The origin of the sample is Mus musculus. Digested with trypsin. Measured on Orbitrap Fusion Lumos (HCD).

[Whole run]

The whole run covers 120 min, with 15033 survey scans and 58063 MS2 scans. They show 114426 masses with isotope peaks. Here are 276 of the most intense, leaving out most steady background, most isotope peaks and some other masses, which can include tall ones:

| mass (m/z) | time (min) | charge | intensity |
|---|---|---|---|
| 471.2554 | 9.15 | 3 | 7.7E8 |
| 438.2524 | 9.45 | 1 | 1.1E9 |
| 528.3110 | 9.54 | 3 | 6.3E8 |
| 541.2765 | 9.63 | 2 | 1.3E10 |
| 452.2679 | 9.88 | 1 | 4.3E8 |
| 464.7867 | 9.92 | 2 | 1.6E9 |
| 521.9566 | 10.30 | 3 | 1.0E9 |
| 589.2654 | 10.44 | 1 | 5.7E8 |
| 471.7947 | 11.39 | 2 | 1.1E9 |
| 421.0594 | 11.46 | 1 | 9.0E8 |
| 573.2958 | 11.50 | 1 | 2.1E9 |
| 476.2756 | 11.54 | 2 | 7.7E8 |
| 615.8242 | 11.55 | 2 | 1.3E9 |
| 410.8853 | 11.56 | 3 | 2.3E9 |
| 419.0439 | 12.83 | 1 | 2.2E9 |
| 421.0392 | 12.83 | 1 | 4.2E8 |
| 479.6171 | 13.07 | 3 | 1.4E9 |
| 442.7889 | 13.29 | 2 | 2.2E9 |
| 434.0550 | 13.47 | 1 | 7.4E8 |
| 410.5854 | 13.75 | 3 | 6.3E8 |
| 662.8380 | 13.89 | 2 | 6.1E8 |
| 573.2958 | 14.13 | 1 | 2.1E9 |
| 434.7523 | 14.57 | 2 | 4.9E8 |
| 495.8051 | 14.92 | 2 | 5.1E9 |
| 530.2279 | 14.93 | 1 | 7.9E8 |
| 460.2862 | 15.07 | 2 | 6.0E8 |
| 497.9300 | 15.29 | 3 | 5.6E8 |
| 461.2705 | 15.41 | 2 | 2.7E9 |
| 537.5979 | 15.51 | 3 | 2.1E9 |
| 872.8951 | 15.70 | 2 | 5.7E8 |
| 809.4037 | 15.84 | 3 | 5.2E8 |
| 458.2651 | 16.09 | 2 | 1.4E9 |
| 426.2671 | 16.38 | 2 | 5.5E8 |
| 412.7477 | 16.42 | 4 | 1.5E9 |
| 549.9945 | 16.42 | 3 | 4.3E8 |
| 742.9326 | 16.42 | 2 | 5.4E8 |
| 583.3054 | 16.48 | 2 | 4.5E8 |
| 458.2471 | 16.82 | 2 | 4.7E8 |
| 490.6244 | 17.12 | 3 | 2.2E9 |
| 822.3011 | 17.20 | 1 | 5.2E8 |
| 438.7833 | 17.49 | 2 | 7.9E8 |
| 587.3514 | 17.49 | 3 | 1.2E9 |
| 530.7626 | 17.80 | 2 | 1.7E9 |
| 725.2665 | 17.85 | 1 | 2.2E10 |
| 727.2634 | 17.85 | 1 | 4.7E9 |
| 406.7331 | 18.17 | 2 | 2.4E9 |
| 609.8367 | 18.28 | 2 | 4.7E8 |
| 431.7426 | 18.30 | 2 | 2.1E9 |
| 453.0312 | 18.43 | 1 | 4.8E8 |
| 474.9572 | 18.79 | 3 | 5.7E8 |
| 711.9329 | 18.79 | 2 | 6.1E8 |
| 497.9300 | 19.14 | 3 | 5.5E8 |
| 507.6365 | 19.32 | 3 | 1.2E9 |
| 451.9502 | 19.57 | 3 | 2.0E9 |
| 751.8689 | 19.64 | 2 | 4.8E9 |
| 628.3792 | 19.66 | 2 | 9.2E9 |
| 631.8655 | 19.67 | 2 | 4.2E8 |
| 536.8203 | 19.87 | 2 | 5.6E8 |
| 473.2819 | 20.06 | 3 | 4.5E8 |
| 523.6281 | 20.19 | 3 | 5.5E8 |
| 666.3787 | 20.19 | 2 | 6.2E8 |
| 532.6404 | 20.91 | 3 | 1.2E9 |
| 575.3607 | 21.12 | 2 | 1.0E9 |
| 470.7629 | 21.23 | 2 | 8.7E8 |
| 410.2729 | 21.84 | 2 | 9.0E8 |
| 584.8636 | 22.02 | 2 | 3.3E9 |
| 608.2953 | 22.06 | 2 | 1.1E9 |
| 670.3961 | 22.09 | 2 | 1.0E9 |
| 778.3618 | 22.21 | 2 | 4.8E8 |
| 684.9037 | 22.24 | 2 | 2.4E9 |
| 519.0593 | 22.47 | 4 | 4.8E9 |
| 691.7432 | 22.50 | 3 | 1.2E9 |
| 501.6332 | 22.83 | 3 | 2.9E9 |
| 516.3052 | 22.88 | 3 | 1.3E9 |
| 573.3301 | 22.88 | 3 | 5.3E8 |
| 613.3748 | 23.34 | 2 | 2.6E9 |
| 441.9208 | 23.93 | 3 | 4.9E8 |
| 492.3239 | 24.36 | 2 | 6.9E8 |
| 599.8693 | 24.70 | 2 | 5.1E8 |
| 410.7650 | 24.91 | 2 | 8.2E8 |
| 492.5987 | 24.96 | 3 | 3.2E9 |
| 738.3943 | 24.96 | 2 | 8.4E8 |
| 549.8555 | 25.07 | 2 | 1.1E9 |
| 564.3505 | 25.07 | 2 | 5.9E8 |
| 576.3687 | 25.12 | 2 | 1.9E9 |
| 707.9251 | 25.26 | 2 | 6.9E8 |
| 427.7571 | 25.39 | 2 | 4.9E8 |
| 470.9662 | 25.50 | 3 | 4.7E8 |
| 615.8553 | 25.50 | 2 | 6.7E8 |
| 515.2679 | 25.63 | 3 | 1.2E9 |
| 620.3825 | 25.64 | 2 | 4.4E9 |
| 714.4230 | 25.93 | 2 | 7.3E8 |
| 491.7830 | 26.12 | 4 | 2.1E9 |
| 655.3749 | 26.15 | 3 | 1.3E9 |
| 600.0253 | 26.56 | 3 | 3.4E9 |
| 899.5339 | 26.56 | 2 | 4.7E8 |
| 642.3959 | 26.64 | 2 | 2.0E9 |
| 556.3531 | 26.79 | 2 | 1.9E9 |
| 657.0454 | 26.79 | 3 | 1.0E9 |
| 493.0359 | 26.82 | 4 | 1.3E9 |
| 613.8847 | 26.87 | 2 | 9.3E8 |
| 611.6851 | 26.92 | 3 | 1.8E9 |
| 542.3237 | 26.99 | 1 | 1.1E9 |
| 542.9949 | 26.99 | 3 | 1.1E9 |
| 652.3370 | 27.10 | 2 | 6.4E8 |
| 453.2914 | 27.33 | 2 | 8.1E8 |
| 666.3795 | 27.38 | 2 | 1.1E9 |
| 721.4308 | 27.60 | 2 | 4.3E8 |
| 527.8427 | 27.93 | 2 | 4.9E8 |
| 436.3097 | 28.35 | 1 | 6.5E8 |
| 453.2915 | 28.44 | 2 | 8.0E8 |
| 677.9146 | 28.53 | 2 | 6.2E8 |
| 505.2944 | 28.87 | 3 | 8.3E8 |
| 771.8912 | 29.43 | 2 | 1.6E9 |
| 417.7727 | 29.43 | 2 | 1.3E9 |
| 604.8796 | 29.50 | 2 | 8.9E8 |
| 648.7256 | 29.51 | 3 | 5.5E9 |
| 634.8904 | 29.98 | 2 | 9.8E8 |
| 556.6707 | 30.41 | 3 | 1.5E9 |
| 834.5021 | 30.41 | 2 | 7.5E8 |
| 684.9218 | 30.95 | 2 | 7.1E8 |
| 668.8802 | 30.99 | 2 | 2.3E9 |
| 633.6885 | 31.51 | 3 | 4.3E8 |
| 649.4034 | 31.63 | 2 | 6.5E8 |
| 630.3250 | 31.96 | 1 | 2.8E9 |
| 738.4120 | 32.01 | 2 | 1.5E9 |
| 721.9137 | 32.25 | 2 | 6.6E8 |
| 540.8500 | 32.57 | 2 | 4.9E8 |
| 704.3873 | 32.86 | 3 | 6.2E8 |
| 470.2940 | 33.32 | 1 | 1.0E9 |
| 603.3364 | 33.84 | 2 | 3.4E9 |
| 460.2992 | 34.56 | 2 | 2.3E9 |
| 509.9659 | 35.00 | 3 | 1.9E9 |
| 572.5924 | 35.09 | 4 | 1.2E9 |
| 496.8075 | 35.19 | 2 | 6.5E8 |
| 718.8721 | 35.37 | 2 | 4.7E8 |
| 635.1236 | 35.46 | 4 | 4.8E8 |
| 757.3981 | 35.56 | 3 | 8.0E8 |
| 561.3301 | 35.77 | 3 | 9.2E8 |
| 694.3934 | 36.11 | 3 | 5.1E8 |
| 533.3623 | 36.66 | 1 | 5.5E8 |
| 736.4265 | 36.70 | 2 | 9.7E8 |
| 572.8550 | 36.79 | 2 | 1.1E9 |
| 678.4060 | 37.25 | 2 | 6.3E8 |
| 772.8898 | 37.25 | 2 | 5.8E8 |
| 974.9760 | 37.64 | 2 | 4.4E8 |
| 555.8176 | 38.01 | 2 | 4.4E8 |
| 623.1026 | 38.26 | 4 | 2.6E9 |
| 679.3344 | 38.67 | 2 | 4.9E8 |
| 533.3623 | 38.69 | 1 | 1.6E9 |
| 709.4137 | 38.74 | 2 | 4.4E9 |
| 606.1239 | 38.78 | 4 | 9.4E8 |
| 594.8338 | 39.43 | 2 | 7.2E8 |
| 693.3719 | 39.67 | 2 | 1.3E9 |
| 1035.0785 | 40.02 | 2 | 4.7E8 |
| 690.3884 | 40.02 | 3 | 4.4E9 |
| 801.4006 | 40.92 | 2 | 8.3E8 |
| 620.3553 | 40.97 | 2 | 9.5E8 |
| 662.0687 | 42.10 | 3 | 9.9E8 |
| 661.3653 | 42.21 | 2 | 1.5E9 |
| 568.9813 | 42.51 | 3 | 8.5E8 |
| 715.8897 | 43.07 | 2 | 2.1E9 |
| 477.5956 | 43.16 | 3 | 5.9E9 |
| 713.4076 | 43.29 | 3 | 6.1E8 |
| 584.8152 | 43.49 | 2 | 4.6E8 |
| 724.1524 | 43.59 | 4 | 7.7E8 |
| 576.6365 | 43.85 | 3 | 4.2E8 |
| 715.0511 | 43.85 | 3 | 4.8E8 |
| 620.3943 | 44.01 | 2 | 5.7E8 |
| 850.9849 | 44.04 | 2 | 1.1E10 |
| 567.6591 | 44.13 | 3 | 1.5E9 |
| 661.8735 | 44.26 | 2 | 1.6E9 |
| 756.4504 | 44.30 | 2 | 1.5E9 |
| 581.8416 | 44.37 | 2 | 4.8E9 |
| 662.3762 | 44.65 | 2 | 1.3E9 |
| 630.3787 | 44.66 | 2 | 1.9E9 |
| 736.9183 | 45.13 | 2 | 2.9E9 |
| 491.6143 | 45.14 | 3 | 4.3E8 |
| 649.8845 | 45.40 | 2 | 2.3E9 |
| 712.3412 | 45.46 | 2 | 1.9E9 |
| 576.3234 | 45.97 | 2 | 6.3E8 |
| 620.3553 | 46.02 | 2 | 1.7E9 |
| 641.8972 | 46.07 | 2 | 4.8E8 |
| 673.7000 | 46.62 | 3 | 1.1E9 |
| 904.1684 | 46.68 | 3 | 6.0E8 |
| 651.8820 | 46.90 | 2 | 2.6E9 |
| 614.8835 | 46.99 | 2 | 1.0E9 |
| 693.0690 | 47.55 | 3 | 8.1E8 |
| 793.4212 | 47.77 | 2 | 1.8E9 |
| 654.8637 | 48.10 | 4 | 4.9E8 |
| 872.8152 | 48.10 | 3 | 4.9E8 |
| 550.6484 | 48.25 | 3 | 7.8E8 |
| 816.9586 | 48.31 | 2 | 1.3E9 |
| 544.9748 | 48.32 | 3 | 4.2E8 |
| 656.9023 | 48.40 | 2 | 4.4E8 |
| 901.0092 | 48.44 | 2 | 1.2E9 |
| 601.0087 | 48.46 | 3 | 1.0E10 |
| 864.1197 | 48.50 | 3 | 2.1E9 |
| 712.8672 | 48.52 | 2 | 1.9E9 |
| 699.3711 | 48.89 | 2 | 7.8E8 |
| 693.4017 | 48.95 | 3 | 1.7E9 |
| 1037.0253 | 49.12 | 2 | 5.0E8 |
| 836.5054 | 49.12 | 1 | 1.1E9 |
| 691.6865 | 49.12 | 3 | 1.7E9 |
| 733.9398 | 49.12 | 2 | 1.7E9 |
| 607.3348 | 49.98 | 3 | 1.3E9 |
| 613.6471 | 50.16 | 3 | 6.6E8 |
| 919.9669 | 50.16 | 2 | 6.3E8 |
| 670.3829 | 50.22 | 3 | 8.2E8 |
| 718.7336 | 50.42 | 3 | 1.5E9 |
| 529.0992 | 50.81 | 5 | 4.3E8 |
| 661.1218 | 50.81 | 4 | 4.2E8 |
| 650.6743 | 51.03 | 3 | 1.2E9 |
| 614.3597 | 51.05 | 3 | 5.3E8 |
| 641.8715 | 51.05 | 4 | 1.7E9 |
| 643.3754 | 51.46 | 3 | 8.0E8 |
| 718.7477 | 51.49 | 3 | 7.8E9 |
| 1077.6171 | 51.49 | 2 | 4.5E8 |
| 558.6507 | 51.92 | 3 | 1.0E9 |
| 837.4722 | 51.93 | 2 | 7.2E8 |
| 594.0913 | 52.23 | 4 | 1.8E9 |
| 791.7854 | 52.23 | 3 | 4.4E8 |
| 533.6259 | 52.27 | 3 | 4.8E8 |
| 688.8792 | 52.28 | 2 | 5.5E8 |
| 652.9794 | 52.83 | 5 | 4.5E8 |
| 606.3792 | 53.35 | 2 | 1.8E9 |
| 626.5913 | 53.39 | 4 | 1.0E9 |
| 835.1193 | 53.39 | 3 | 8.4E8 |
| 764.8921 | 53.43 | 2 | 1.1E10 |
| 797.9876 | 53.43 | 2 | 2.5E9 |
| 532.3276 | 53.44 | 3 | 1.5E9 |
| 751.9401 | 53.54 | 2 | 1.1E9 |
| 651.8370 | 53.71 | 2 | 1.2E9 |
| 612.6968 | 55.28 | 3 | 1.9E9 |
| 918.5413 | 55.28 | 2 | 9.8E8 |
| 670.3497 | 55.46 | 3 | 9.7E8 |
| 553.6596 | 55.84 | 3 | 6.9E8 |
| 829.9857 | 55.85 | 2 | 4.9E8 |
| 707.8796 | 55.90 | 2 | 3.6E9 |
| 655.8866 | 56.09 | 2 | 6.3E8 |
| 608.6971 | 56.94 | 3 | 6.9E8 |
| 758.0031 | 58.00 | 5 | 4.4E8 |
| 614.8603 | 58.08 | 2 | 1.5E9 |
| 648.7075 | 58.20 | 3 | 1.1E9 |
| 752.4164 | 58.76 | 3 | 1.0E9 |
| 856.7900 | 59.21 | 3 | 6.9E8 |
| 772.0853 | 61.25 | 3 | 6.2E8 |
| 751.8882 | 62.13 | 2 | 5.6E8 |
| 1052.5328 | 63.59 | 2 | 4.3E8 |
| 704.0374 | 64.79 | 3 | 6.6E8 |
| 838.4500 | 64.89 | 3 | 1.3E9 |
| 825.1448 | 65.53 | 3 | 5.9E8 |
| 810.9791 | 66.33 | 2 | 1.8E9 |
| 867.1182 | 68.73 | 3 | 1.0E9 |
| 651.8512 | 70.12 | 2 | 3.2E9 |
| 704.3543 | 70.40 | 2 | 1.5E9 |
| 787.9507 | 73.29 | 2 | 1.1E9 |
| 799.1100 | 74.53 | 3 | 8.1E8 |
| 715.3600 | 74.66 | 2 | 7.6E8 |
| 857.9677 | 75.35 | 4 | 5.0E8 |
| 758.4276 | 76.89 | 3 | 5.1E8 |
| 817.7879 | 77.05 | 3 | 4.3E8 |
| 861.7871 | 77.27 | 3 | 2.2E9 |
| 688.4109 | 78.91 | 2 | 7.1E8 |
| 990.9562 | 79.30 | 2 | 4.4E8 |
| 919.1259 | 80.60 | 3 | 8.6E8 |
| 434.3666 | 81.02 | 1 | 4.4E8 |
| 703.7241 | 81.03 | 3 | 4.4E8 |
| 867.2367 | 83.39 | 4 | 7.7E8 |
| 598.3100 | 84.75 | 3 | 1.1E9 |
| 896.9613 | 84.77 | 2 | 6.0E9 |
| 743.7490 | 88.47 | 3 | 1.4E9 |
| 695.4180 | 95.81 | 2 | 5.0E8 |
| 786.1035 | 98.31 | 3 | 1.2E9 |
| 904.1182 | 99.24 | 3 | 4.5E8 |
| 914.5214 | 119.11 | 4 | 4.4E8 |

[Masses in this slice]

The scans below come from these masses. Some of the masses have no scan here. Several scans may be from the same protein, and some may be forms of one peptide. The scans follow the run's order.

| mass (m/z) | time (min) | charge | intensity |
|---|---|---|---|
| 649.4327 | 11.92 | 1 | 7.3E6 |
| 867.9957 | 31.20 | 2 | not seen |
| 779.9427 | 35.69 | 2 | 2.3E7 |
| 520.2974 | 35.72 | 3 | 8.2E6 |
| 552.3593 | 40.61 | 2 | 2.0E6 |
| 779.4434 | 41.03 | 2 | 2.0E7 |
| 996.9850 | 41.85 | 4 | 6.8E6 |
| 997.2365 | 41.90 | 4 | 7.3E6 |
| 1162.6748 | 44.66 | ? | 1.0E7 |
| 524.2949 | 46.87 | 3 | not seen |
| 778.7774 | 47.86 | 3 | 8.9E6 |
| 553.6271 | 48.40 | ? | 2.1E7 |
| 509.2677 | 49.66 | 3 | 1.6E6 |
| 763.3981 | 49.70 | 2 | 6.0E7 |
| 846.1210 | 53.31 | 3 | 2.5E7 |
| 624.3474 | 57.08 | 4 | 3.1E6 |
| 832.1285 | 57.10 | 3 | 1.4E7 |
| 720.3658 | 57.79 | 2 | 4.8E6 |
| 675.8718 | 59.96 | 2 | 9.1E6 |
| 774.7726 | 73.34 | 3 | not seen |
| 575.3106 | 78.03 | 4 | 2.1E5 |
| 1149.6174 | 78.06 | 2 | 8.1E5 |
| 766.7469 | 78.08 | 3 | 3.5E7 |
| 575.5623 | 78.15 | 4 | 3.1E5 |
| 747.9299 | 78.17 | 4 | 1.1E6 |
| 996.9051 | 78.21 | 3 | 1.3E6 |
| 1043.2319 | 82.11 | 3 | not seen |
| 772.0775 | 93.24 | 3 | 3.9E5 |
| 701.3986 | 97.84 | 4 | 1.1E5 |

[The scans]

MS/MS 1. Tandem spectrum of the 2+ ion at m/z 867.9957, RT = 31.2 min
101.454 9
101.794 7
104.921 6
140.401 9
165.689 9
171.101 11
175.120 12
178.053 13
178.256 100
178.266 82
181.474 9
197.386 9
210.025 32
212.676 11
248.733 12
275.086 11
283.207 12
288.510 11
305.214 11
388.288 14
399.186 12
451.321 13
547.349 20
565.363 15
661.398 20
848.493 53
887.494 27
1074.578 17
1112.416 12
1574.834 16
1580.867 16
Proposed sequence: K[+304.2071]NNPEPWNK[+304.2071], 80%
Source protein: Cytochrome c oxidase subunit NDUFA4 (Ndufa4, Q62425), if the peptide is right
Peak labels:
- 848.493: y4+
- 887.494: b5+
- 661.398: b3+
- 547.349: b2+
- 1074.578: y6+
- 565.363: y2+
- 451.321: y1+
- 305.214: intact tag

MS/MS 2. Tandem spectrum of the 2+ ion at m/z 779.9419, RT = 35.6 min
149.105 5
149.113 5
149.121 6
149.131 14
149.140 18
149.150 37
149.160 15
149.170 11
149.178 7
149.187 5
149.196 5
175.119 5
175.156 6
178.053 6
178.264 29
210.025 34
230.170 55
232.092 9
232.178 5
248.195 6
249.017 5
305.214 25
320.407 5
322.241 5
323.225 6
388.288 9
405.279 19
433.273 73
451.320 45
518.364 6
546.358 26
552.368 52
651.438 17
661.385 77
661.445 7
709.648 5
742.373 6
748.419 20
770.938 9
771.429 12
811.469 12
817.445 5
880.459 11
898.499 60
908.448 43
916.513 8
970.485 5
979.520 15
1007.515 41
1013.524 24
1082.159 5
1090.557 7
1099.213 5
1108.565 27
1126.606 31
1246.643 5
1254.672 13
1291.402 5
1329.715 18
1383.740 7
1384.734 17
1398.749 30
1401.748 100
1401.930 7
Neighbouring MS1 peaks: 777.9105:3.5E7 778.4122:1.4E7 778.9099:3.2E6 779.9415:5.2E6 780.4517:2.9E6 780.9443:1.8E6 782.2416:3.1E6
Proposed sequence: [+304.2071]-QLDSC[+57.0215]VTK[+304.2071], 99%
Source protein: Protein FAM136A (Fam136a, Q9CR98)
Peak labels:
- 661.385: b3+
- 433.273: b1+
- 898.499: y5+
- 552.368: y2+
- 451.320: y1+
- 908.448: b5+
- 1007.515: b6+
- 1126.606: y7+
- 1108.565: b7+
- 546.358: b2+
- 305.214: intact tag
- 1013.524: y6+
- 748.419: b4+
- 405.279: a1+
- 651.438: y3+
- 979.520: a6+
- 771.429: prec-NH3++
- 811.469: y4+
- 880.459: a5+
- 770.938: prec-H2O++
- 1090.557: b7-H2O+
- 518.364: a2+

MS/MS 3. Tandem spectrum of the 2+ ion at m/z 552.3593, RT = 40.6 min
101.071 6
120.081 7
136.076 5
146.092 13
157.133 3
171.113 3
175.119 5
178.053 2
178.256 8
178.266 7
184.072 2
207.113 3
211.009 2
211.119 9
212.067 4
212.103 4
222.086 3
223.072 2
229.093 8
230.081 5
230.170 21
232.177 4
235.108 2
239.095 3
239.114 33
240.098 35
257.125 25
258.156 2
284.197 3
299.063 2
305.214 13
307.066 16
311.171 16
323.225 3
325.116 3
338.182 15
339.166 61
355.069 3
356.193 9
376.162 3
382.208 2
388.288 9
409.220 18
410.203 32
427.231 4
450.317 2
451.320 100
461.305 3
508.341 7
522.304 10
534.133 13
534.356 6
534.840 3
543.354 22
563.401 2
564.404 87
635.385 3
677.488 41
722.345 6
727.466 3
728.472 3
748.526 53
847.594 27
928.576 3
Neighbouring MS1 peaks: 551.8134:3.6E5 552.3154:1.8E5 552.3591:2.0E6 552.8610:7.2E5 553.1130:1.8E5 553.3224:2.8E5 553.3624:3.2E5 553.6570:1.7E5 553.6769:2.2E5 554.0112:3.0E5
Proposed sequence: QQVALLK[+304.2071], 99%
Source protein: Aminoacyl tRNA synthase complex-interacting multifunctional protein 1 (Aimp1, P31230)
Peak labels:
- 451.320: y1+
- 564.404: y2+
- 339.166: b3-NH3+
- 748.526: y4+
- 677.488: y3+
- 240.098: b2-NH3+
- 239.114: b2-H2O+
- 410.203: b4-NH3+
- 847.594: y5+
- 257.125: b2+
- 543.354: prec-H2O++
- 409.220: b4-H2O+
- 338.182: b3-H2O+
- 305.214: intact tag
- 522.304: b5-H2O+
- 356.193: b3+
- 101.071: a1+
- 427.231: b4+
- 635.385: b6-H2O+
- 171.113: int VA
- 284.197: int VAL

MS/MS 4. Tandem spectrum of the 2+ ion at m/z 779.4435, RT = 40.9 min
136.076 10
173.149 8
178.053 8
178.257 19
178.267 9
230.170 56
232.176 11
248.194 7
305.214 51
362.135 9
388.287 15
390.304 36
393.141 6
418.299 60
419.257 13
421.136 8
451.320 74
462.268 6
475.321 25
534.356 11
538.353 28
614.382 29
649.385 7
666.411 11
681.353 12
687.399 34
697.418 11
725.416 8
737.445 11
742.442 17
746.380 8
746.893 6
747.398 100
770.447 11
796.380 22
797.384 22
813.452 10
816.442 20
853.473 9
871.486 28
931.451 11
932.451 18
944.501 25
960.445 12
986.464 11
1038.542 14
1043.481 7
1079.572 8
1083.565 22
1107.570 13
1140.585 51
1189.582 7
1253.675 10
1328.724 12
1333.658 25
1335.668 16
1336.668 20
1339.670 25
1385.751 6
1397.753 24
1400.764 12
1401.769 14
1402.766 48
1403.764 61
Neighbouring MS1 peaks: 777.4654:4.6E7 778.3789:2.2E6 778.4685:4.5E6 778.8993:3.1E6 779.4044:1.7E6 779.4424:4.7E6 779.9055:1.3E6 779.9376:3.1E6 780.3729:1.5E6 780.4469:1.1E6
Proposed sequence: [+304.2071]-LGPN[+0.9840]EQYK[+304.2071], 99%
Source protein: Cytochrome c oxidase subunit NDUFA4 (Ndufa4, Q62425)
Peak labels:
- 451.320: y1+
- 418.299: b1+
- 305.214: intact tag
- 1140.585: y7+
- 390.304: a1+
- 687.399: b4+
- 614.382: y2+
- 871.486: y4+
- 475.321: b2+
- 944.501: b6+
- 1083.565: y6+
- 816.442: b5+
- 742.442: y3+
- 1107.570: b7+
- 136.076: imm. Y
- 853.473: y4-H2O+
- 725.416: y3-NH3+
- 1079.572: a7+

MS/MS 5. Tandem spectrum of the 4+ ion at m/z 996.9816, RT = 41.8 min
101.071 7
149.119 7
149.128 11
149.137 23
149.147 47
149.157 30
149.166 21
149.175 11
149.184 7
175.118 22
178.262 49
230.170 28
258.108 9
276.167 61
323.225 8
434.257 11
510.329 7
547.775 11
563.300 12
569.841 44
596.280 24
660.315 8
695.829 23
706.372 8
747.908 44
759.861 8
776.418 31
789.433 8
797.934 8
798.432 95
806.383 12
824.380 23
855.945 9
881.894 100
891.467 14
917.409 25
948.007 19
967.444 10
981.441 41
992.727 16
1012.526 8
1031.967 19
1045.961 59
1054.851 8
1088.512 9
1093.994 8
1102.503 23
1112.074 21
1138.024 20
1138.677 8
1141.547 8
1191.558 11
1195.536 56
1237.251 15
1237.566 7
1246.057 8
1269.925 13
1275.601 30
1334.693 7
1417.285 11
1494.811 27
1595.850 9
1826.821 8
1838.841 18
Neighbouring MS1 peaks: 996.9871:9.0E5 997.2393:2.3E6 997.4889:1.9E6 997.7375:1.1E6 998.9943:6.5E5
Proposed sequence: [+304.2071]-EEGGENRDQAQEDAQEIADTPSGDK[+304.2071]TSLETR, 99%
Source protein: Annexin (Anxa6, F8WIT2)
Peak labels:
- 881.894: b13++
- 798.432: y12++
- 276.167: y2+
- 1045.961: b16++
- 1195.536: b19++
- 569.841: y7++
- 747.908: y11++
- 981.441: b15++
- 1494.811: y11+
- 917.409: b14++
- 596.280: b8++
- 1102.503: b17++
- 695.829: b10++
- 824.380: b12++
- 175.118: y1+
- 1112.074: y18++
- 1138.024: b18++
- 948.007: y15++
- 992.727: prec-NH3++++
- 1237.251: b29+++
- 891.467: y14++
- 806.383: b5+
- 563.300: b2+
- 434.257: b1+
- 1191.558: b8+
- 258.108: int QE
- 1595.850: y12+
- 855.945: y13++
- 1138.677: y7+
- 1093.994: b17-NH3++
- 660.315: b9++
- 759.861: b11++
- 1141.547: y29+++
- 1246.057: b20++
- 1012.526: y16++
- 706.372: y6+
- 789.433: y12-H2O++
- 101.071: imm. Q

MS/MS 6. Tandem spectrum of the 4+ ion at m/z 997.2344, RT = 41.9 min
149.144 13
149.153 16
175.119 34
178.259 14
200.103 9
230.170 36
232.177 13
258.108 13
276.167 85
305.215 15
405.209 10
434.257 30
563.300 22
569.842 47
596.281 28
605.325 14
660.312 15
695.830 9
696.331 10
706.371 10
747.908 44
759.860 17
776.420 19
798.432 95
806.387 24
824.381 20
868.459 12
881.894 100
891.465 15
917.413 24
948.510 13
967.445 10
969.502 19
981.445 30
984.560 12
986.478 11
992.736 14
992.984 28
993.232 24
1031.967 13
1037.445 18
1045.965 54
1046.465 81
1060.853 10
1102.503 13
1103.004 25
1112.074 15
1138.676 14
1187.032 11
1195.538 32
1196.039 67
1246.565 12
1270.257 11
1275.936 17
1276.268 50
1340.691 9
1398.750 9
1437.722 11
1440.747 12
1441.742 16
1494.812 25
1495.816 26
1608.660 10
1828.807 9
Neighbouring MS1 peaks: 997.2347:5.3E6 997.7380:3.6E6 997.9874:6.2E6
Proposed sequence: [+304.2071]-EEGGENRDQAQEDAQEIADTPSGDK[+304.2071]TSLETR at M+1, 99%
Source protein: Annexin (Anxa6, F8WIT2)
Peak labels:
- 881.894: b13++
- 798.432: y12++
- 276.167: y2+
- 1046.465: b16++ 13C
- 1196.039: b19++ 13C
- 1045.965: b16++
- 569.842: y7++
- 747.908: y11++
- 175.119: y1+
- 1195.538: b19++
- 981.445: b15++
- 434.257: b1+
- 992.984: prec-NH3++++ 13C
- 596.281: b8++
- 1495.816: y11+ 13C
- 1103.004: b17++ 13C
- 1494.812: y11+
- 917.413: b14++
- 806.387: b5+
- 993.232: prec-NH3++++ 13C2
- 563.300: b2+
- 824.381: b12++
- 1037.445: b16-NH3++
- 759.860: b11++
- 1112.074: y18++
- 305.215: intact tag
- 891.465: y14++
- 660.312: b9++
- 992.736: prec-NH3++++
- 1138.676: y7+
- 605.325: y5+
- 1102.503: b17++
- 258.108: int QE
- 1187.032: b19-NH3++
- 706.371: y6+
- 696.331: b10++ 13C
- 405.209: y3+
- 200.103: int QA
- 695.830: b10++

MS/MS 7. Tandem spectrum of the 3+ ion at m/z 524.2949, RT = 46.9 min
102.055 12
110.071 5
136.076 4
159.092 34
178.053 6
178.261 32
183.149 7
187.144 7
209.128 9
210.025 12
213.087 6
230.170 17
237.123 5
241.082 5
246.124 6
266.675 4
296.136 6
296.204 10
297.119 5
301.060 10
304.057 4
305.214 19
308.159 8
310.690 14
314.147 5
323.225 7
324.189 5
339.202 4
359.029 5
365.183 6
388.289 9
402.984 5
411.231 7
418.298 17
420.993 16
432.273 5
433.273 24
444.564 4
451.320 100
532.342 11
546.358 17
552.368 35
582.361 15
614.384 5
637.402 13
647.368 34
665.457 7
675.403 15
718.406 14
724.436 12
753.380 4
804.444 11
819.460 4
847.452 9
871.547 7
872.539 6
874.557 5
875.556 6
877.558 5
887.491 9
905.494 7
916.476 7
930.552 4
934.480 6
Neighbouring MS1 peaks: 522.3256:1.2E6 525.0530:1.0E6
Proposed sequence: [+304.2071]-QVDAESWK[+304.2071], 99%
Source protein: Threonine--tRNA ligase 1, cytoplasmic (Tars1, Q9D0R2)
Peak labels:
- 451.320: y1+
- 647.368: b3+
- 159.092: imm. W
- 433.273: b1+
- 305.214: intact tag
- 718.406: b4+
- 310.690: y2-NH3++
- 637.402: y2+
- 724.436: y3+
- 102.055: imm. E
- 532.342: b2+
- 847.452: b5+
- 916.476: b6-H2O+
- 934.480: b6+
- 819.460: a5+

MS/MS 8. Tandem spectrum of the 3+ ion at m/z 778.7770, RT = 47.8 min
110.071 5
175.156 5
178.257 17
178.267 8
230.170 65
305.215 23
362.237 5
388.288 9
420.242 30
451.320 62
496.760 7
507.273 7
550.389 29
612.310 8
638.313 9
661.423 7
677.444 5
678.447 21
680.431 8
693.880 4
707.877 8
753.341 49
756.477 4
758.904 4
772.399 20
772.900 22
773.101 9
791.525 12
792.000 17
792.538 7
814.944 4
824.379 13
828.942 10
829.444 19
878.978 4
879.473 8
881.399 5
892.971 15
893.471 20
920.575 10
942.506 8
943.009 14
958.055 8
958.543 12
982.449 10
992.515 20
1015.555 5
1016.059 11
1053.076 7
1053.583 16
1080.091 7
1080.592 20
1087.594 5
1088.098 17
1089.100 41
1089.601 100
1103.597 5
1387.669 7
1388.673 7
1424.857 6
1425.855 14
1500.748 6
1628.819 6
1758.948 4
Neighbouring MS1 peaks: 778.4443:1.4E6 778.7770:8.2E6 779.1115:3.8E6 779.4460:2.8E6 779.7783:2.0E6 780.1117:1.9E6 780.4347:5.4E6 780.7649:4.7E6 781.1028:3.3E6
Proposed sequence: [+304.2071]-DSMDAGTK[+304.2071]ELQVK[+304.2071], 99%
Source protein: Protein FAM136A (Fam136a, Q9CR98)
Peak labels:
- 451.320: y1+
- 753.341: b4+
- 420.242: b1+
- 550.389: y2+
- 305.215: intact tag
- 772.900: b9++ 13C
- 678.447: y3+
- 893.471: b11++ 13C
- 772.399: b9++
- 829.444: b10++ 13C
- 892.971: b11++
- 943.009: b12++ 13C
- 824.379: b5+
- 791.525: y4+
- 828.942: b10++
- 920.575: y5+
- 982.449: b7+
- 773.101: prec-NH3+++
- 638.313: b3+
- 707.877: b8++
- 942.506: b12++
- 507.273: b2+
- 661.423: y3-NH3+
- 881.399: b6+

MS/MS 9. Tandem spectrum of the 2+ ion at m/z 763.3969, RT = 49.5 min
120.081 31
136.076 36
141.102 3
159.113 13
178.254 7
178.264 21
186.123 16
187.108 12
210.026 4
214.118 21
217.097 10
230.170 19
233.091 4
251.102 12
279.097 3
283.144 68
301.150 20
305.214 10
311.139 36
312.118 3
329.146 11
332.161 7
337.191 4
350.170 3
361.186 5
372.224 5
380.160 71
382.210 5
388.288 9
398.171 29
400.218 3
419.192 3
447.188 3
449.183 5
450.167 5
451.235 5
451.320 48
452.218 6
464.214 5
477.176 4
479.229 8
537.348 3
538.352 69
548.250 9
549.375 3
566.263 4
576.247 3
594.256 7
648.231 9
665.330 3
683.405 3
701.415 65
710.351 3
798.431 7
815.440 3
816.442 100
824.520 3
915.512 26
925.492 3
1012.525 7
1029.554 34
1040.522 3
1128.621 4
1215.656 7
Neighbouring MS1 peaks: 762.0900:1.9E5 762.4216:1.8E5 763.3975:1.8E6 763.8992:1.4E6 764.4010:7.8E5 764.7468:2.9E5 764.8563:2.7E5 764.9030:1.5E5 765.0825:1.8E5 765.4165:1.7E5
Proposed sequence: FYSVNVDYSK[+304.2071], 99%
Source protein: Cytochrome c oxidase subunit NDUFA4 (Ndufa4, Q62425)
Peak labels:
- 816.442: y4+
- 380.160: b3-H2O+
- 538.352: y2+
- 283.144: a2+
- 701.415: y3+
- 451.320: y1+
- 136.076: imm. Y
- 311.139: b2+
- 1029.554: y6+
- 120.081: imm. F
- 398.171: b3+
- 915.512: y5+
- 214.118: int VN
- 301.150: int SVN
- 186.123: int VN-CO
- 159.113: int SV-CO
- 187.108: int SV
- 251.102: int YS
- 329.146: int NVD
- 305.214: intact tag
- 479.229: b4-H2O+
- 1215.656: y8+
- 332.161: int YSV-H2O
- 594.256: b5-NH3+
- 798.431: y4-H2O+
- 1012.525: y6-NH3+
- 464.214: int YSVN
- 1128.621: y7+
- 233.091: int YS-H2O
- 683.405: y3-H2O+
- 350.170: int YSV
- 400.218: int SVNV
- 279.097: int DY
- 710.351: b6+

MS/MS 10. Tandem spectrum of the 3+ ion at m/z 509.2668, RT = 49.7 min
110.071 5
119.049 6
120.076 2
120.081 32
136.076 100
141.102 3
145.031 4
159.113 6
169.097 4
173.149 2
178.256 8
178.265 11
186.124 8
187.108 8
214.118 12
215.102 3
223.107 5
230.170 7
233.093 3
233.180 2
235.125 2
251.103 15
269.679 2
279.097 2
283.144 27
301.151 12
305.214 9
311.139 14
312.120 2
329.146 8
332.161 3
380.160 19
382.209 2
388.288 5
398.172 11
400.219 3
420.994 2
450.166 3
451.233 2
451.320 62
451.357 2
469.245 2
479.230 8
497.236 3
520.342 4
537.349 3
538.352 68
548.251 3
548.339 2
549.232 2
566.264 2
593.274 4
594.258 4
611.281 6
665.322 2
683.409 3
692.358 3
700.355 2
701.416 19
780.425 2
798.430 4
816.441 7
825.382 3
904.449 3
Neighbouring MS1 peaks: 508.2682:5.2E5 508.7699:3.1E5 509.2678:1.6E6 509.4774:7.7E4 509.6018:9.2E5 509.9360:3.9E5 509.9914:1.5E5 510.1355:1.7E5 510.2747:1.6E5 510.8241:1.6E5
Same neutral mass as scan 9, at another charge and at about the same time. Recurring here: that scan's b2+, b3+, y1+, y2+, y3+ and y4+.
Proposed sequence: FYSVNVDYSK[+304.2071], 99%
Source protein: Cytochrome c oxidase subunit NDUFA4 (Ndufa4, Q62425)
Peak labels:
- 136.076: imm. Y
- 538.352: y2+
- 451.320: y1+
- 120.081: imm. F
- 283.144: a2+
- 380.160: b3-H2O+
- 701.416: y3+
- 251.103: int YS
- 311.139: b2+
- 214.118: int VN
- 301.151: int SVN
- 398.172: b3+
- 305.214: intact tag
- 187.108: int SV
- 479.230: b4-H2O+
- 186.124: int VN-CO
- 329.146: int NVD
- 816.441: y4+
- 611.281: b5+
- 159.113: int SV-CO
- 223.107: int YS-CO
- 169.097: int SV-H2O
- 520.342: y2-H2O+
- 798.430: y4-H2O+
- 594.258: b5-NH3+
- 593.274: b5-H2O+
- 215.102: int VD
- 400.219: int SVNV
- 683.409: y3-H2O+
- 497.236: b4+
- 825.382: b7+
- 233.093: int YS-H2O
- 269.679: y2++
- 469.245: a4+
- 279.097: int DY

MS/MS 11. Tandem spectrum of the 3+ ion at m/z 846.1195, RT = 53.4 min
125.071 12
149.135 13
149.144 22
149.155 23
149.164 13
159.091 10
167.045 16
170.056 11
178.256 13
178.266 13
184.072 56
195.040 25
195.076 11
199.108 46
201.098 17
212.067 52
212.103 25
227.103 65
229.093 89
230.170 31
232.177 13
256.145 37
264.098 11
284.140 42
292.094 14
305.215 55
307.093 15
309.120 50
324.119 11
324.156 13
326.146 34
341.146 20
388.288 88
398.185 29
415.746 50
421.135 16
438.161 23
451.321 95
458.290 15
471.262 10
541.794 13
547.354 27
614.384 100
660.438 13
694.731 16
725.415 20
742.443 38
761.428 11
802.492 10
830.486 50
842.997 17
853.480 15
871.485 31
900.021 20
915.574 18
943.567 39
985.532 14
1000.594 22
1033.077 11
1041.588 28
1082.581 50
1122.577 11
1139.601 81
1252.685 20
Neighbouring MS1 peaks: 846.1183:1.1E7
Against scan 4, the neutral mass is about 978.46 Da heavier. Recurring here: scan 4's y1+, y2+, y3+ and y4+.
Proposed sequence: NNPEPWNK[+304.2071]LGPNEQYK[+304.2071], 99%
Source protein: Cytochrome c oxidase subunit NDUFA4 (Ndufa4, Q62425)
Peak labels:
- 614.384: y2+
- 451.321: y1+
- 229.093: b2+
- 1139.601: y7+
- 227.103: int PE
- 305.215: intact tag
- 212.067: b2-NH3+
- 309.120: b3-NH3+
- 1082.581: y6+
- 830.486: int PWNK[+304.2071]
- 199.108: int PE-CO
- 284.140: int PW
- 943.567: int PWNK[+304.2071]L
- 742.443: y3+
- 256.145: int PW-CO
- 326.146: b3+
- 871.485: y4+
- 398.185: int PWN
- 1041.588: y12++
- 547.354: int NK[+304.2071]
- 212.103: int NP
- 438.161: b4-NH3+
- 1000.594: int PWNK[+304.2071]LG
- 900.021: y10++
- 341.146: int NPE
- 1252.685: y8+
- 725.415: y3-NH3+
- 842.997: y9++
- 201.098: a2+
- 853.480: y4-H2O+
- 985.532: y5+
- 541.794: y6++
- 660.438: int NK[+304.2071]L
- 324.156: int PEP
- 1033.077: y12-NH3++
- 1122.577: y7-NH3+
- 159.091: imm. W

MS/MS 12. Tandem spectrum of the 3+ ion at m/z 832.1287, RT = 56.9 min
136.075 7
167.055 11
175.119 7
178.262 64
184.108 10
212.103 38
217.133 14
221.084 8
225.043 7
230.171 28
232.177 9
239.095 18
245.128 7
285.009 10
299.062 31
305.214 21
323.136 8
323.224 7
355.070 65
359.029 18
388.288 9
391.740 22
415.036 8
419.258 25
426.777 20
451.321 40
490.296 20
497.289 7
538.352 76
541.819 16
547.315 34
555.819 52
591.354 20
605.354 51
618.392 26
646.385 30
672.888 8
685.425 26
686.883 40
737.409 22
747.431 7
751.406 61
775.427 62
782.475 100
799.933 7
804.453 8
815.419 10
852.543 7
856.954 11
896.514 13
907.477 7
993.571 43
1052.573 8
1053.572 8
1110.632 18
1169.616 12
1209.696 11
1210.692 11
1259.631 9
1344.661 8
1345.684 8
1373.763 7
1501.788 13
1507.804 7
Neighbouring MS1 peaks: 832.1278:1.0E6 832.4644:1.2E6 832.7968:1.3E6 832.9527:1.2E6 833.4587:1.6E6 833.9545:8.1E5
Proposed sequence: [+304.2071]-K[+304.2071]DEEVYEPNPFSK[+304.2071], 99%
Source protein: Muscular LMNA-interacting protein (Mlip, Q5FW52)
Peak labels:
- 782.475: y4+
- 538.352: y2+
- 751.406: b7++
- 555.819: b4++
- 605.354: b5++
- 993.571: y6+
- 686.883: b6++
- 451.321: y1+
- 212.103: int PN
- 685.425: y3+
- 391.740: y4++
- 305.214: intact tag
- 426.777: b2++
- 1110.632: b4+
- 217.133: int PF-CO
- 896.514: y5+
- 1210.692: b5+ 13C
- 856.954: b9++
- 1209.696: b5+
- 184.108: int PN-CO
- 136.075: imm. Y
- 799.933: b8++
- 497.289: y6++
- 245.128: int PF
- 852.543: b2+

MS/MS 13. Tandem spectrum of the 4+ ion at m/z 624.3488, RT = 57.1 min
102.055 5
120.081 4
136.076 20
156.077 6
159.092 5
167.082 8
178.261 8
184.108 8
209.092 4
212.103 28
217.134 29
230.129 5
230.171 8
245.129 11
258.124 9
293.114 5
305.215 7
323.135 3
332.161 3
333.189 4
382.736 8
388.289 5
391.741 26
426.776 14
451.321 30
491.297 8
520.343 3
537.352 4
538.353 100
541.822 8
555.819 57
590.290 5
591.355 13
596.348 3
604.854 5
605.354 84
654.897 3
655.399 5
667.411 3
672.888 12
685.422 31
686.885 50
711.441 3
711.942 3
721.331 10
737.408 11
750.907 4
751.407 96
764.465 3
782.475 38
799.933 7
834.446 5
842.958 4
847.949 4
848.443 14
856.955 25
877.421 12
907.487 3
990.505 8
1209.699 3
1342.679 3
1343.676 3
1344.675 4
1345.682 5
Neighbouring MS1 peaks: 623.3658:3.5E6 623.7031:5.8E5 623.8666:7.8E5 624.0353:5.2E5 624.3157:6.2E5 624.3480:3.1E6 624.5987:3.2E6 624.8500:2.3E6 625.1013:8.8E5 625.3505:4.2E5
Same neutral mass as scan 12, in a different charge state and at about the same time. Shared peaks include scan 12's b7++, b8++, b9++, y1+, y2+, y3+, y4+ and y4++.
Proposed sequence: [+304.2071]-K[+304.2071]DEEVYEPNPFSK[+304.2071], 99%
Source protein: Muscular LMNA-interacting protein (Mlip, Q5FW52)
Peak labels:
- 538.353: y2+
- 751.407: b7++
- 605.354: b5++
- 555.819: b4++
- 686.885: b6++
- 782.475: y4+
- 685.422: y3+
- 451.321: y1+
- 217.134: int PF-CO
- 212.103: int PN
- 391.741: y4++
- 856.955: b9++
- 136.076: imm. Y
- 848.443: b9-NH3++
- 426.776: b2++
- 245.129: int PF
- 382.736: y4-H2O++
- 184.108: int PN-CO
- 491.297: b3++
- 799.933: b8++
- 305.215: intact tag
- 102.055: imm. E
- 293.114: int YE
- 120.081: imm. F
- 847.949: b9-H2O++
- 1209.699: b5+
- 520.343: y2-H2O+
- 332.161: int PFS
- 596.348: b5-H2O++
- 764.465: y4-H2O+
- 667.411: y3-H2O+

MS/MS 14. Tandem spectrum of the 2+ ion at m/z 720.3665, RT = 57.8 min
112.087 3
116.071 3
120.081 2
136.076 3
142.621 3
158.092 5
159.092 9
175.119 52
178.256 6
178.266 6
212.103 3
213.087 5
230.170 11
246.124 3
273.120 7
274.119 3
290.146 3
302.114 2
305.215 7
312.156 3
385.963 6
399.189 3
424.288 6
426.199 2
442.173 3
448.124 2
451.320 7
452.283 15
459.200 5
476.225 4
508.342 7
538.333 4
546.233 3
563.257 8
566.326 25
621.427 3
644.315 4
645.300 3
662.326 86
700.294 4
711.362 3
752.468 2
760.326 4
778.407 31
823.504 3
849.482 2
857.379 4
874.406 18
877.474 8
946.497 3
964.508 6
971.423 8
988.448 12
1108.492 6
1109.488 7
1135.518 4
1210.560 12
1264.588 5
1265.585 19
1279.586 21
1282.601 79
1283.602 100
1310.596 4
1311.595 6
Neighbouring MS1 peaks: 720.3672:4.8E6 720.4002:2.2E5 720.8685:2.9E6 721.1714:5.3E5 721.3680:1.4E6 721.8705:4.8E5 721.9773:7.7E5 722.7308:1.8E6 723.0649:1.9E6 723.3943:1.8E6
Proposed sequence: [+304.2071]-FNPDVSWDR, 99%
Source protein: Cytochrome c oxidase subunit NDUFA4 (Ndufa4, Q62425)
Peak labels:
- 662.326: y5+
- 175.119: y1+
- 778.407: b4+
- 566.326: b2+
- 874.406: y7+
- 452.283: b1+
- 988.448: y8+
- 159.092: imm. W
- 563.257: y4+
- 877.474: b5+
- 971.423: y8-NH3+
- 305.215: intact tag
- 273.120: y2-NH3+
- 424.288: a1+
- 964.508: b6+
- 459.200: y3-NH3+
- 213.087: int PD
- 158.092: y1-NH3+
- 538.333: a2+
- 644.315: y5-H2O+
- 700.294: int PDVSWD
- 760.326: y6-NH3+
- 476.225: y3+
- 857.379: y7-NH3+
- 399.189: int PDVS
- 312.156: int PDV
- 290.146: y2+
- 711.362: prec-H2O++
- 946.497: b6-H2O+
- 212.103: int NP
- 546.233: y4-NH3+
- 246.124: int SW-CO
- 645.300: y5-NH3+
- 112.087: imm. R-NH3
- 274.119: int SW
- 302.114: int WD
- 120.081: imm. F
- 426.199: int NPDV
- 849.482: a5+

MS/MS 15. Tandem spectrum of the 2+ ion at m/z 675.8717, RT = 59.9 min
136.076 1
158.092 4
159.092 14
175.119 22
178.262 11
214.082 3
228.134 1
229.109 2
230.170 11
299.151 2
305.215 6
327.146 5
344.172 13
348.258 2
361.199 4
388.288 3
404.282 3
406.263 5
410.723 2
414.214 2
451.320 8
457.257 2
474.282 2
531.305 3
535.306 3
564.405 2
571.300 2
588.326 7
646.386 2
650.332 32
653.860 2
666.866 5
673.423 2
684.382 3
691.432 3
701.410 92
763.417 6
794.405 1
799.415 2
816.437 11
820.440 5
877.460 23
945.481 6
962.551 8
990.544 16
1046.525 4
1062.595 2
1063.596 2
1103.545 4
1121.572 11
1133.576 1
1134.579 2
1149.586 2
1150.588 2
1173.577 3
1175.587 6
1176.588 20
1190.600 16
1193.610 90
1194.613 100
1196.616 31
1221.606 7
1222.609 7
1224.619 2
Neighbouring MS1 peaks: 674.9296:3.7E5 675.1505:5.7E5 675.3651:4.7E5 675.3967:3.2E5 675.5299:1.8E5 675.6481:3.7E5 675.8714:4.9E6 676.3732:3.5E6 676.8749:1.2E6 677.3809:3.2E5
Proposed sequence: [+304.2071]-TEDIGGLWR, 99%
Source protein: Dimethylaniline monooxygenase [N-oxide-forming] 2 (Fmo2, Q8K2I3)
Peak labels:
- 701.410: y6+
- 650.332: b3+
- 877.460: b6+
- 175.119: y1+
- 990.544: b7+
- 159.092: imm. W
- 344.172: y2-NH3+
- 816.437: y7+
- 962.551: a7+
- 588.326: y5+
- 763.417: b4+
- 305.215: intact tag
- 945.481: y8+
- 820.440: b5+
- 666.866: prec-H2O++
- 406.263: b1+
- 158.092: y1-NH3+
- 361.199: y2+
- 531.305: y4+
- 535.306: b2+
- 684.382: y6-NH3+
- 799.415: y7-NH3+
- 571.300: y5-NH3+
- 474.282: y3+
- 414.214: int GGLW
- 457.257: y3-NH3+
- 228.134: int IGG

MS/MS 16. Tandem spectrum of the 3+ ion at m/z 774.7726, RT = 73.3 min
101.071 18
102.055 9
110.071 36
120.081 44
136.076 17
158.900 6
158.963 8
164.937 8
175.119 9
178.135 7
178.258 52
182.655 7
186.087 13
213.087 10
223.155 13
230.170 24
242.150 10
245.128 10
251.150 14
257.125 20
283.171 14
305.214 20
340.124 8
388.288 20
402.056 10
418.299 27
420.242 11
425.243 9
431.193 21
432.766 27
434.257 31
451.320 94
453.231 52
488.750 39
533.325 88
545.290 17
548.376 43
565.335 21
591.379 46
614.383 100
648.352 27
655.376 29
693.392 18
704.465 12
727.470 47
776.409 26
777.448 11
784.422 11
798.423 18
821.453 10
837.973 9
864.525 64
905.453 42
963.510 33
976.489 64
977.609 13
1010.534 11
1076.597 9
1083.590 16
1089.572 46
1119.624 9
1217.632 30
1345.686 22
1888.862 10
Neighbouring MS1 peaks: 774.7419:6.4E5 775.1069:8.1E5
Proposed sequence: [+304.2071]-DIDQEALQQIHLYK[+304.2071], 99%
Source protein: RIKEN cDNA 2700097O09 gene (2700097O09Rik, Q6PGK3)
Peak labels:
- 614.383: y2+
- 451.320: y1+
- 533.325: b2+
- 864.525: y4+
- 976.489: b6+
- 727.470: y3+
- 1089.572: b7+
- 905.453: b5+
- 110.071: imm. H
- 1217.632: b8+
- 648.352: b3+
- 432.766: y4++
- 776.409: b4+
- 1345.686: b9+
- 257.125: int QQ
- 305.214: intact tag
- 101.071: imm. Q
- 798.423: b11++
- 136.076: imm. Y
- 251.150: int IH
- 223.155: int IH-CO
- 977.609: y5+
- 420.242: b1+
- 242.150: int LQ
- 837.973: y11++
- 102.055: imm. E

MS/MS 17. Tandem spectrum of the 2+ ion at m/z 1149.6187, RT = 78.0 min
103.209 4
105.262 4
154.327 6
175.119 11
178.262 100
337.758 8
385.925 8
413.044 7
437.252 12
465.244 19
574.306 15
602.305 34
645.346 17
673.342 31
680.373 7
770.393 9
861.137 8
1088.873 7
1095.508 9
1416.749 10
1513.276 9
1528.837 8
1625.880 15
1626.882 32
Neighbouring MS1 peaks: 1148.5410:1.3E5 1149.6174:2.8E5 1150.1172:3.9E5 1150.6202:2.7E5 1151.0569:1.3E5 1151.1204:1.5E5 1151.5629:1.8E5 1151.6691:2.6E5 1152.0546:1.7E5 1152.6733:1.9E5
Proposed sequence: [+304.2071]-C[+57.0215]HAPLAQAQALVTSELER, 90%
Source protein: Protein FAM136A (Fam136a, Q9CR98)
Peak labels:
- 602.305: b2+
- 673.342: b3+
- 465.244: b1+
- 645.346: a3+
- 1625.880: y15+
- 574.306: a2+
- 437.252: a1+
- 175.119: y1+
- 770.393: b4+
- 1528.837: y14+

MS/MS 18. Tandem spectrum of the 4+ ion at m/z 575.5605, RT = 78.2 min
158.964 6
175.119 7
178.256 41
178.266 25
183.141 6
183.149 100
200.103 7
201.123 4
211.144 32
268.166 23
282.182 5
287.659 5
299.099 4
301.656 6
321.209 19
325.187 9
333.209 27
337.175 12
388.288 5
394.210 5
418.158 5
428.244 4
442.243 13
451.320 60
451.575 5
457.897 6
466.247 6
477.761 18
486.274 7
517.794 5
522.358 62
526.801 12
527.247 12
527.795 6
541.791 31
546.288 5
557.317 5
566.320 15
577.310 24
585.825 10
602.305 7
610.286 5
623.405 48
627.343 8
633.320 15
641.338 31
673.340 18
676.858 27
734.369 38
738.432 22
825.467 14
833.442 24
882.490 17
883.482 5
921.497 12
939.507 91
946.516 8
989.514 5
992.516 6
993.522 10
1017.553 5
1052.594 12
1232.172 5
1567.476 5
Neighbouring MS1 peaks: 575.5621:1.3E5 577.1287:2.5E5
Proposed sequence: [+304.2071]-C[+57.0215]HAPLAQAQALVTSELER at M+1, 99%
Source protein: Protein FAM136A (Fam136a, Q9CR98)
Peak labels:
- 734.369: y6+
- 641.338: b9++
- 541.791: b7++
- 676.858: b10++
- 833.442: y7+
- 577.310: b8++
- 477.761: b6++
- 673.340: b3+
- 633.320: y5+
- 442.243: b5++
- 337.175: b3++
- 946.516: y8+
- 175.119: y1+
- 602.305: b2+
- 301.656: b2++
- 546.288: y4+
- 883.482: b5+
- 1017.553: y9+
- 282.182: int APL

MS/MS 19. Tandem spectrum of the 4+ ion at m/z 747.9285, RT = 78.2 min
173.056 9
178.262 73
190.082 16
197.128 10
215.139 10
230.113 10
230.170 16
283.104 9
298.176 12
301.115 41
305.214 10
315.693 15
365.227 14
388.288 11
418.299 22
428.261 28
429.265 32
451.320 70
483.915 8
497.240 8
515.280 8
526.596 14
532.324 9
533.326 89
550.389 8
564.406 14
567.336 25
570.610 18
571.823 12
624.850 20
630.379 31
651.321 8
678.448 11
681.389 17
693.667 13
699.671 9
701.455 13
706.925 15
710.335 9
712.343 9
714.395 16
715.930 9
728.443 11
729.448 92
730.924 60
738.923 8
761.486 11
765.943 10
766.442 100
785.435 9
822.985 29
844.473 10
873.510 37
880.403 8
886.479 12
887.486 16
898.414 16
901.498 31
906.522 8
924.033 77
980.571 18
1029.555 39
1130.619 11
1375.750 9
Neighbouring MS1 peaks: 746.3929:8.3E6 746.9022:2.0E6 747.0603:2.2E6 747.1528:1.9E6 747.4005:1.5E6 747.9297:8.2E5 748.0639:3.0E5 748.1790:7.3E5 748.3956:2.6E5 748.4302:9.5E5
Proposed sequence: [+304.2071]-IDPVN[+0.9840]GQITTIAVLDRESPNVK[+304.2071], 99%
Source protein: Cadherin-2 (Cdh2, P15116)
Peak labels:
- 766.442: y11++
- 729.448: b4+
- 533.326: b2+
- 924.033: y14++
- 451.320: y1+
- 730.924: y10++
- 301.115: int N[+0.9840]GQ
- 1029.555: b7+
- 873.510: y13++
- 901.498: b6+
- 630.379: b3+
- 822.985: y12++
- 567.336: y7++
- 418.299: b1+
- 624.850: y8++
- 980.571: y15++
- 681.389: y9++
- 701.455: a4+
- 1130.619: y18++
- 761.486: y4+
- 305.214: intact tag
- 197.128: int PV
- 215.139: int IT
- 844.473: b5+
- 173.056: int N[+0.9840]G
- 550.389: y2+
- 497.240: int PVN[+0.9840]GQ

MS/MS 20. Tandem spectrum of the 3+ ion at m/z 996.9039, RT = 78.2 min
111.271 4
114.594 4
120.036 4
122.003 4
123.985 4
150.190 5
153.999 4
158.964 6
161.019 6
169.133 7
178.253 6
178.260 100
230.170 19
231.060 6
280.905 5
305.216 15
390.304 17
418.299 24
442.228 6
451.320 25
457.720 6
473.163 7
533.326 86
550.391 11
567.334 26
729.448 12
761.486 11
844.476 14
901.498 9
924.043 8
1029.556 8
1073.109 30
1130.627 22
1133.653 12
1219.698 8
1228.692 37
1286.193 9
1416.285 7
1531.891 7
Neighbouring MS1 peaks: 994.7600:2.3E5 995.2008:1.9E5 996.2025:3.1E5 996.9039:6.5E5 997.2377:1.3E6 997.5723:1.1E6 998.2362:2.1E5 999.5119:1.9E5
The same neutral mass as scan 19, in a different charge state and at about the same time. Recurring here: that scan's b6+, b7+, y1+, y2+, y4+, y7++, y14++ and y18++.
Proposed sequence: [+304.2071]-IDPVN[+0.9840]GQITTIAVLDRESPNVK[+304.2071], 99%
Source protein: Cadherin-2 (Cdh2, P15116)
Peak labels:
- 533.326: b2+
- 1228.692: y20++
- 1073.109: y17++
- 567.334: y7++
- 451.320: y1+
- 418.299: b1+
- 1130.627: y18++
- 390.304: a1+
- 305.216: intact tag
- 844.476: b5+
- 1133.653: y7+
- 729.448: b4+
- 550.391: y2+
- 761.486: y4+
- 1286.193: y21++
- 901.498: b6+
- 1219.698: y20-H2O++
- 1029.556: b7+
- 924.043: y14++
- 1531.891: y11+

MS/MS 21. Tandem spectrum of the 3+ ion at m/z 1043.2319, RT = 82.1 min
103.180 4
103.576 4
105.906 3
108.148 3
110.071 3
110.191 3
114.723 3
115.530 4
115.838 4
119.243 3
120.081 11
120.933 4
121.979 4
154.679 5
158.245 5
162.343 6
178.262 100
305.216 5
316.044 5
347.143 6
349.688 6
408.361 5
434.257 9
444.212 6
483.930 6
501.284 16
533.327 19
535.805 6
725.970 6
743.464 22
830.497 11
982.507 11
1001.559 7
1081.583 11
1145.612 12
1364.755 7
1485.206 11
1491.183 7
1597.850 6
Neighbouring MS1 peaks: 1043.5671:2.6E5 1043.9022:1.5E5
Proposed sequence: [+304.2071]-EVPISNGSGFVVASDGLIVTNAHVVADR, 90%
Source protein: Serine protease HTRA2, mitochondrial (Htra2, Q9JIY5)
Peak labels:
- 743.464: b4+
- 533.327: b2+
- 1145.612: b9+
- 120.081: imm. F
- 830.497: b5+
- 1081.583: y10+
- 982.507: y9+
- 434.257: b1+
- 1364.755: y13+
- 1001.559: b7+
- 305.216: intact tag
- 110.071: imm. H

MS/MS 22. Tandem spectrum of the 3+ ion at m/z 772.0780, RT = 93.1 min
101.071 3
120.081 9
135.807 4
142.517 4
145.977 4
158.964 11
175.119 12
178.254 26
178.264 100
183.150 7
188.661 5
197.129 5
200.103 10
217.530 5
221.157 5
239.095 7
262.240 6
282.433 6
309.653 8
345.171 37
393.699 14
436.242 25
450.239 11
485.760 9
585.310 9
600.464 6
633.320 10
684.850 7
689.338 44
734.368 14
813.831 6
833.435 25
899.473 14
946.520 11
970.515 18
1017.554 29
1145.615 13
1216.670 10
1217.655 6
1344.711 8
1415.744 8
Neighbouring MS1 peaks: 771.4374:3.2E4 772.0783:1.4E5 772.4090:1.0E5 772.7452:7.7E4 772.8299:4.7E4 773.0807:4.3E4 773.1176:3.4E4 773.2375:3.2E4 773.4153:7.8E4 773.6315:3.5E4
Proposed sequence: [+304.2071]-C[+57.0215]H[+15.9949]APLAQAQALVTSELER, 90%
Source protein: Protein FAM136A (Fam136a, Q9CR98)
Peak labels:
- 689.338: b3+
- 345.171: b3++
- 1017.554: y9+
- 833.435: y7+
- 970.515: b6+
- 734.368: y6+
- 899.473: b5+
- 393.699: b4++
- 1145.615: y10+
- 175.119: y1+
- 946.520: y8+
- 450.239: b5++
- 200.103: int AQ
- 633.320: y5+
- 485.760: b6++
- 585.310: b8++
- 309.653: b2++
- 1344.711: y12+
- 1415.744: y13+
- 684.850: b10++
- 101.071: imm. Q

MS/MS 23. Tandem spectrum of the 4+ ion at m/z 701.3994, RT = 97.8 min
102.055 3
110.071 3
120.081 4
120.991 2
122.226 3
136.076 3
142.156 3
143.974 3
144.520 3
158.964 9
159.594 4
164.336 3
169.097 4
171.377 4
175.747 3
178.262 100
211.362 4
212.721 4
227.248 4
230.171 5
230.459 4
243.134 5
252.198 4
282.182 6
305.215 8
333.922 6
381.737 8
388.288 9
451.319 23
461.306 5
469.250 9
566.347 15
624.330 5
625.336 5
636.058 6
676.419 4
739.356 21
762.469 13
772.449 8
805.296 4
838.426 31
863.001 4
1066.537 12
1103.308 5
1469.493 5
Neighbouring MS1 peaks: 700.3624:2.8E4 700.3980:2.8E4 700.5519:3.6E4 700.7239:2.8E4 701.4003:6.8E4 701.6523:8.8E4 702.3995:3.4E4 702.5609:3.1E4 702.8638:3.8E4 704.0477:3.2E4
Proposed sequence: [+304.2071]-FGDDVVEIIK[+304.2071]DSNPVDK[+304.2071], 99%
Source protein: Dedicator of cytokinesis protein 6 (Dock6, Q8VDR9)
Peak labels:
- 838.426: b5+
- 451.319: y1+
- 739.356: b4+
- 566.347: y2+
- 762.469: y4+
- 1066.537: b7+
- 381.737: y4++
- 305.215: intact tag
- 624.330: b3+
- 863.001: b10++
- 120.081: imm. F
- 102.055: imm. E

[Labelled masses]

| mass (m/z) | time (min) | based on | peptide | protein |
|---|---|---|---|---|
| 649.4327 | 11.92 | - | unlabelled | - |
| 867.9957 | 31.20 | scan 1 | K[+304.2071]NNPEPWNK[+304.2071] (uncertain) | Ndufa4, if the peptide is right |
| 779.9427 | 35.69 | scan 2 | [+304.2071]-QLDSC[+57.0215]VTK[+304.2071] | Fam136a |
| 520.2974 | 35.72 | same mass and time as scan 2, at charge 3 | [+304.2071]-QLDSC[+57.0215]VTK[+304.2071] | Fam136a |
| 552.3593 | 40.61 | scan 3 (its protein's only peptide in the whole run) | QQVALLK[+304.2071] | Aimp1 (rests on one peptide) |
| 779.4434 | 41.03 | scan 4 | [+304.2071]-LGPN[+0.9840]EQYK[+304.2071] | Ndufa4 |
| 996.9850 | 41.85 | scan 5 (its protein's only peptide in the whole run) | [+304.2071]-EEGGENRDQAQEDAQEIADTPSGDK[+304.2071]TSLETR | Anxa6 (rests on one peptide) |
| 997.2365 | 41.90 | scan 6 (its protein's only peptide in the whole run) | [+304.2071]-EEGGENRDQAQEDAQEIADTPSGDK[+304.2071]TSLETR at M+1 | Anxa6 (rests on one peptide) |
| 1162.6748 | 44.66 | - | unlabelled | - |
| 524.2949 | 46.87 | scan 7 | [+304.2071]-QVDAESWK[+304.2071] | Tars1 |
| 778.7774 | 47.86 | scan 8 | [+304.2071]-DSMDAGTK[+304.2071]ELQVK[+304.2071] | Fam136a |
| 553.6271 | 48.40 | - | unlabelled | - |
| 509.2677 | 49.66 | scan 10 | FYSVNVDYSK[+304.2071] | Ndufa4 |
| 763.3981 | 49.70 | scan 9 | FYSVNVDYSK[+304.2071] | Ndufa4 |
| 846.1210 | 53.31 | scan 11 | NNPEPWNK[+304.2071]LGPNEQYK[+304.2071] | Ndufa4 |
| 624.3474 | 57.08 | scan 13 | [+304.2071]-K[+304.2071]DEEVYEPNPFSK[+304.2071] | Mlip |
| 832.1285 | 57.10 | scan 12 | [+304.2071]-K[+304.2071]DEEVYEPNPFSK[+304.2071] | Mlip |
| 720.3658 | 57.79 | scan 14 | [+304.2071]-FNPDVSWDR | Ndufa4 |
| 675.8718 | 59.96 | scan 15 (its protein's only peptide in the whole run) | [+304.2071]-TEDIGGLWR | Fmo2 (rests on one peptide) |
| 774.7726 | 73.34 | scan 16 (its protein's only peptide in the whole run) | [+304.2071]-DIDQEALQQIHLYK[+304.2071] | RIKEN cDNA 2700097O09 gene (Q6PGK3) (rests on one peptide) |
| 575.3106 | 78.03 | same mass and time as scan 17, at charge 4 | [+304.2071]-C[+57.0215]HAPLAQAQALVTSELER | Fam136a |
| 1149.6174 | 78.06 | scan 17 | [+304.2071]-C[+57.0215]HAPLAQAQALVTSELER | Fam136a |
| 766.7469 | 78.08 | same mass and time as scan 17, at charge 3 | [+304.2071]-C[+57.0215]HAPLAQAQALVTSELER | Fam136a |
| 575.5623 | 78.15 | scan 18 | [+304.2071]-C[+57.0215]HAPLAQAQALVTSELER at M+1 | Fam136a |
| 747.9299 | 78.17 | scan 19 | [+304.2071]-IDPVN[+0.9840]GQITTIAVLDRESPNVK[+304.2071] | Cdh2 |
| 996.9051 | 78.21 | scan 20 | [+304.2071]-IDPVN[+0.9840]GQITTIAVLDRESPNVK[+304.2071] | Cdh2 |
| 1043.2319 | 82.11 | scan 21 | [+304.2071]-EVPISNGSGFVVASDGLIVTNAHVVADR | Htra2 |
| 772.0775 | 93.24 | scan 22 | [+304.2071]-C[+57.0215]H[+15.9949]APLAQAQALVTSELER | Fam136a |
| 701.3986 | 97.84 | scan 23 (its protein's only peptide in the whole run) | [+304.2071]-FGDDVVEIIK[+304.2071]DSNPVDK[+304.2071] | Dock6 (rests on one peptide) |

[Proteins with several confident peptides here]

- Scans 2, 8, 17, 18 and 22: 3 peptides of Protein FAM136A (Fam136a, Q9CR98). These scans cover residues 57-74, 92-104 and 106-113 of its 138 residues.
- Scans 4, 9, 10, 11 and 14: 4 peptides of Cytochrome c oxidase subunit NDUFA4 (Ndufa4, Q62425). These scans cover residues 39-47 and 49-74 of its 82 residues. Scan 1 may belong here too.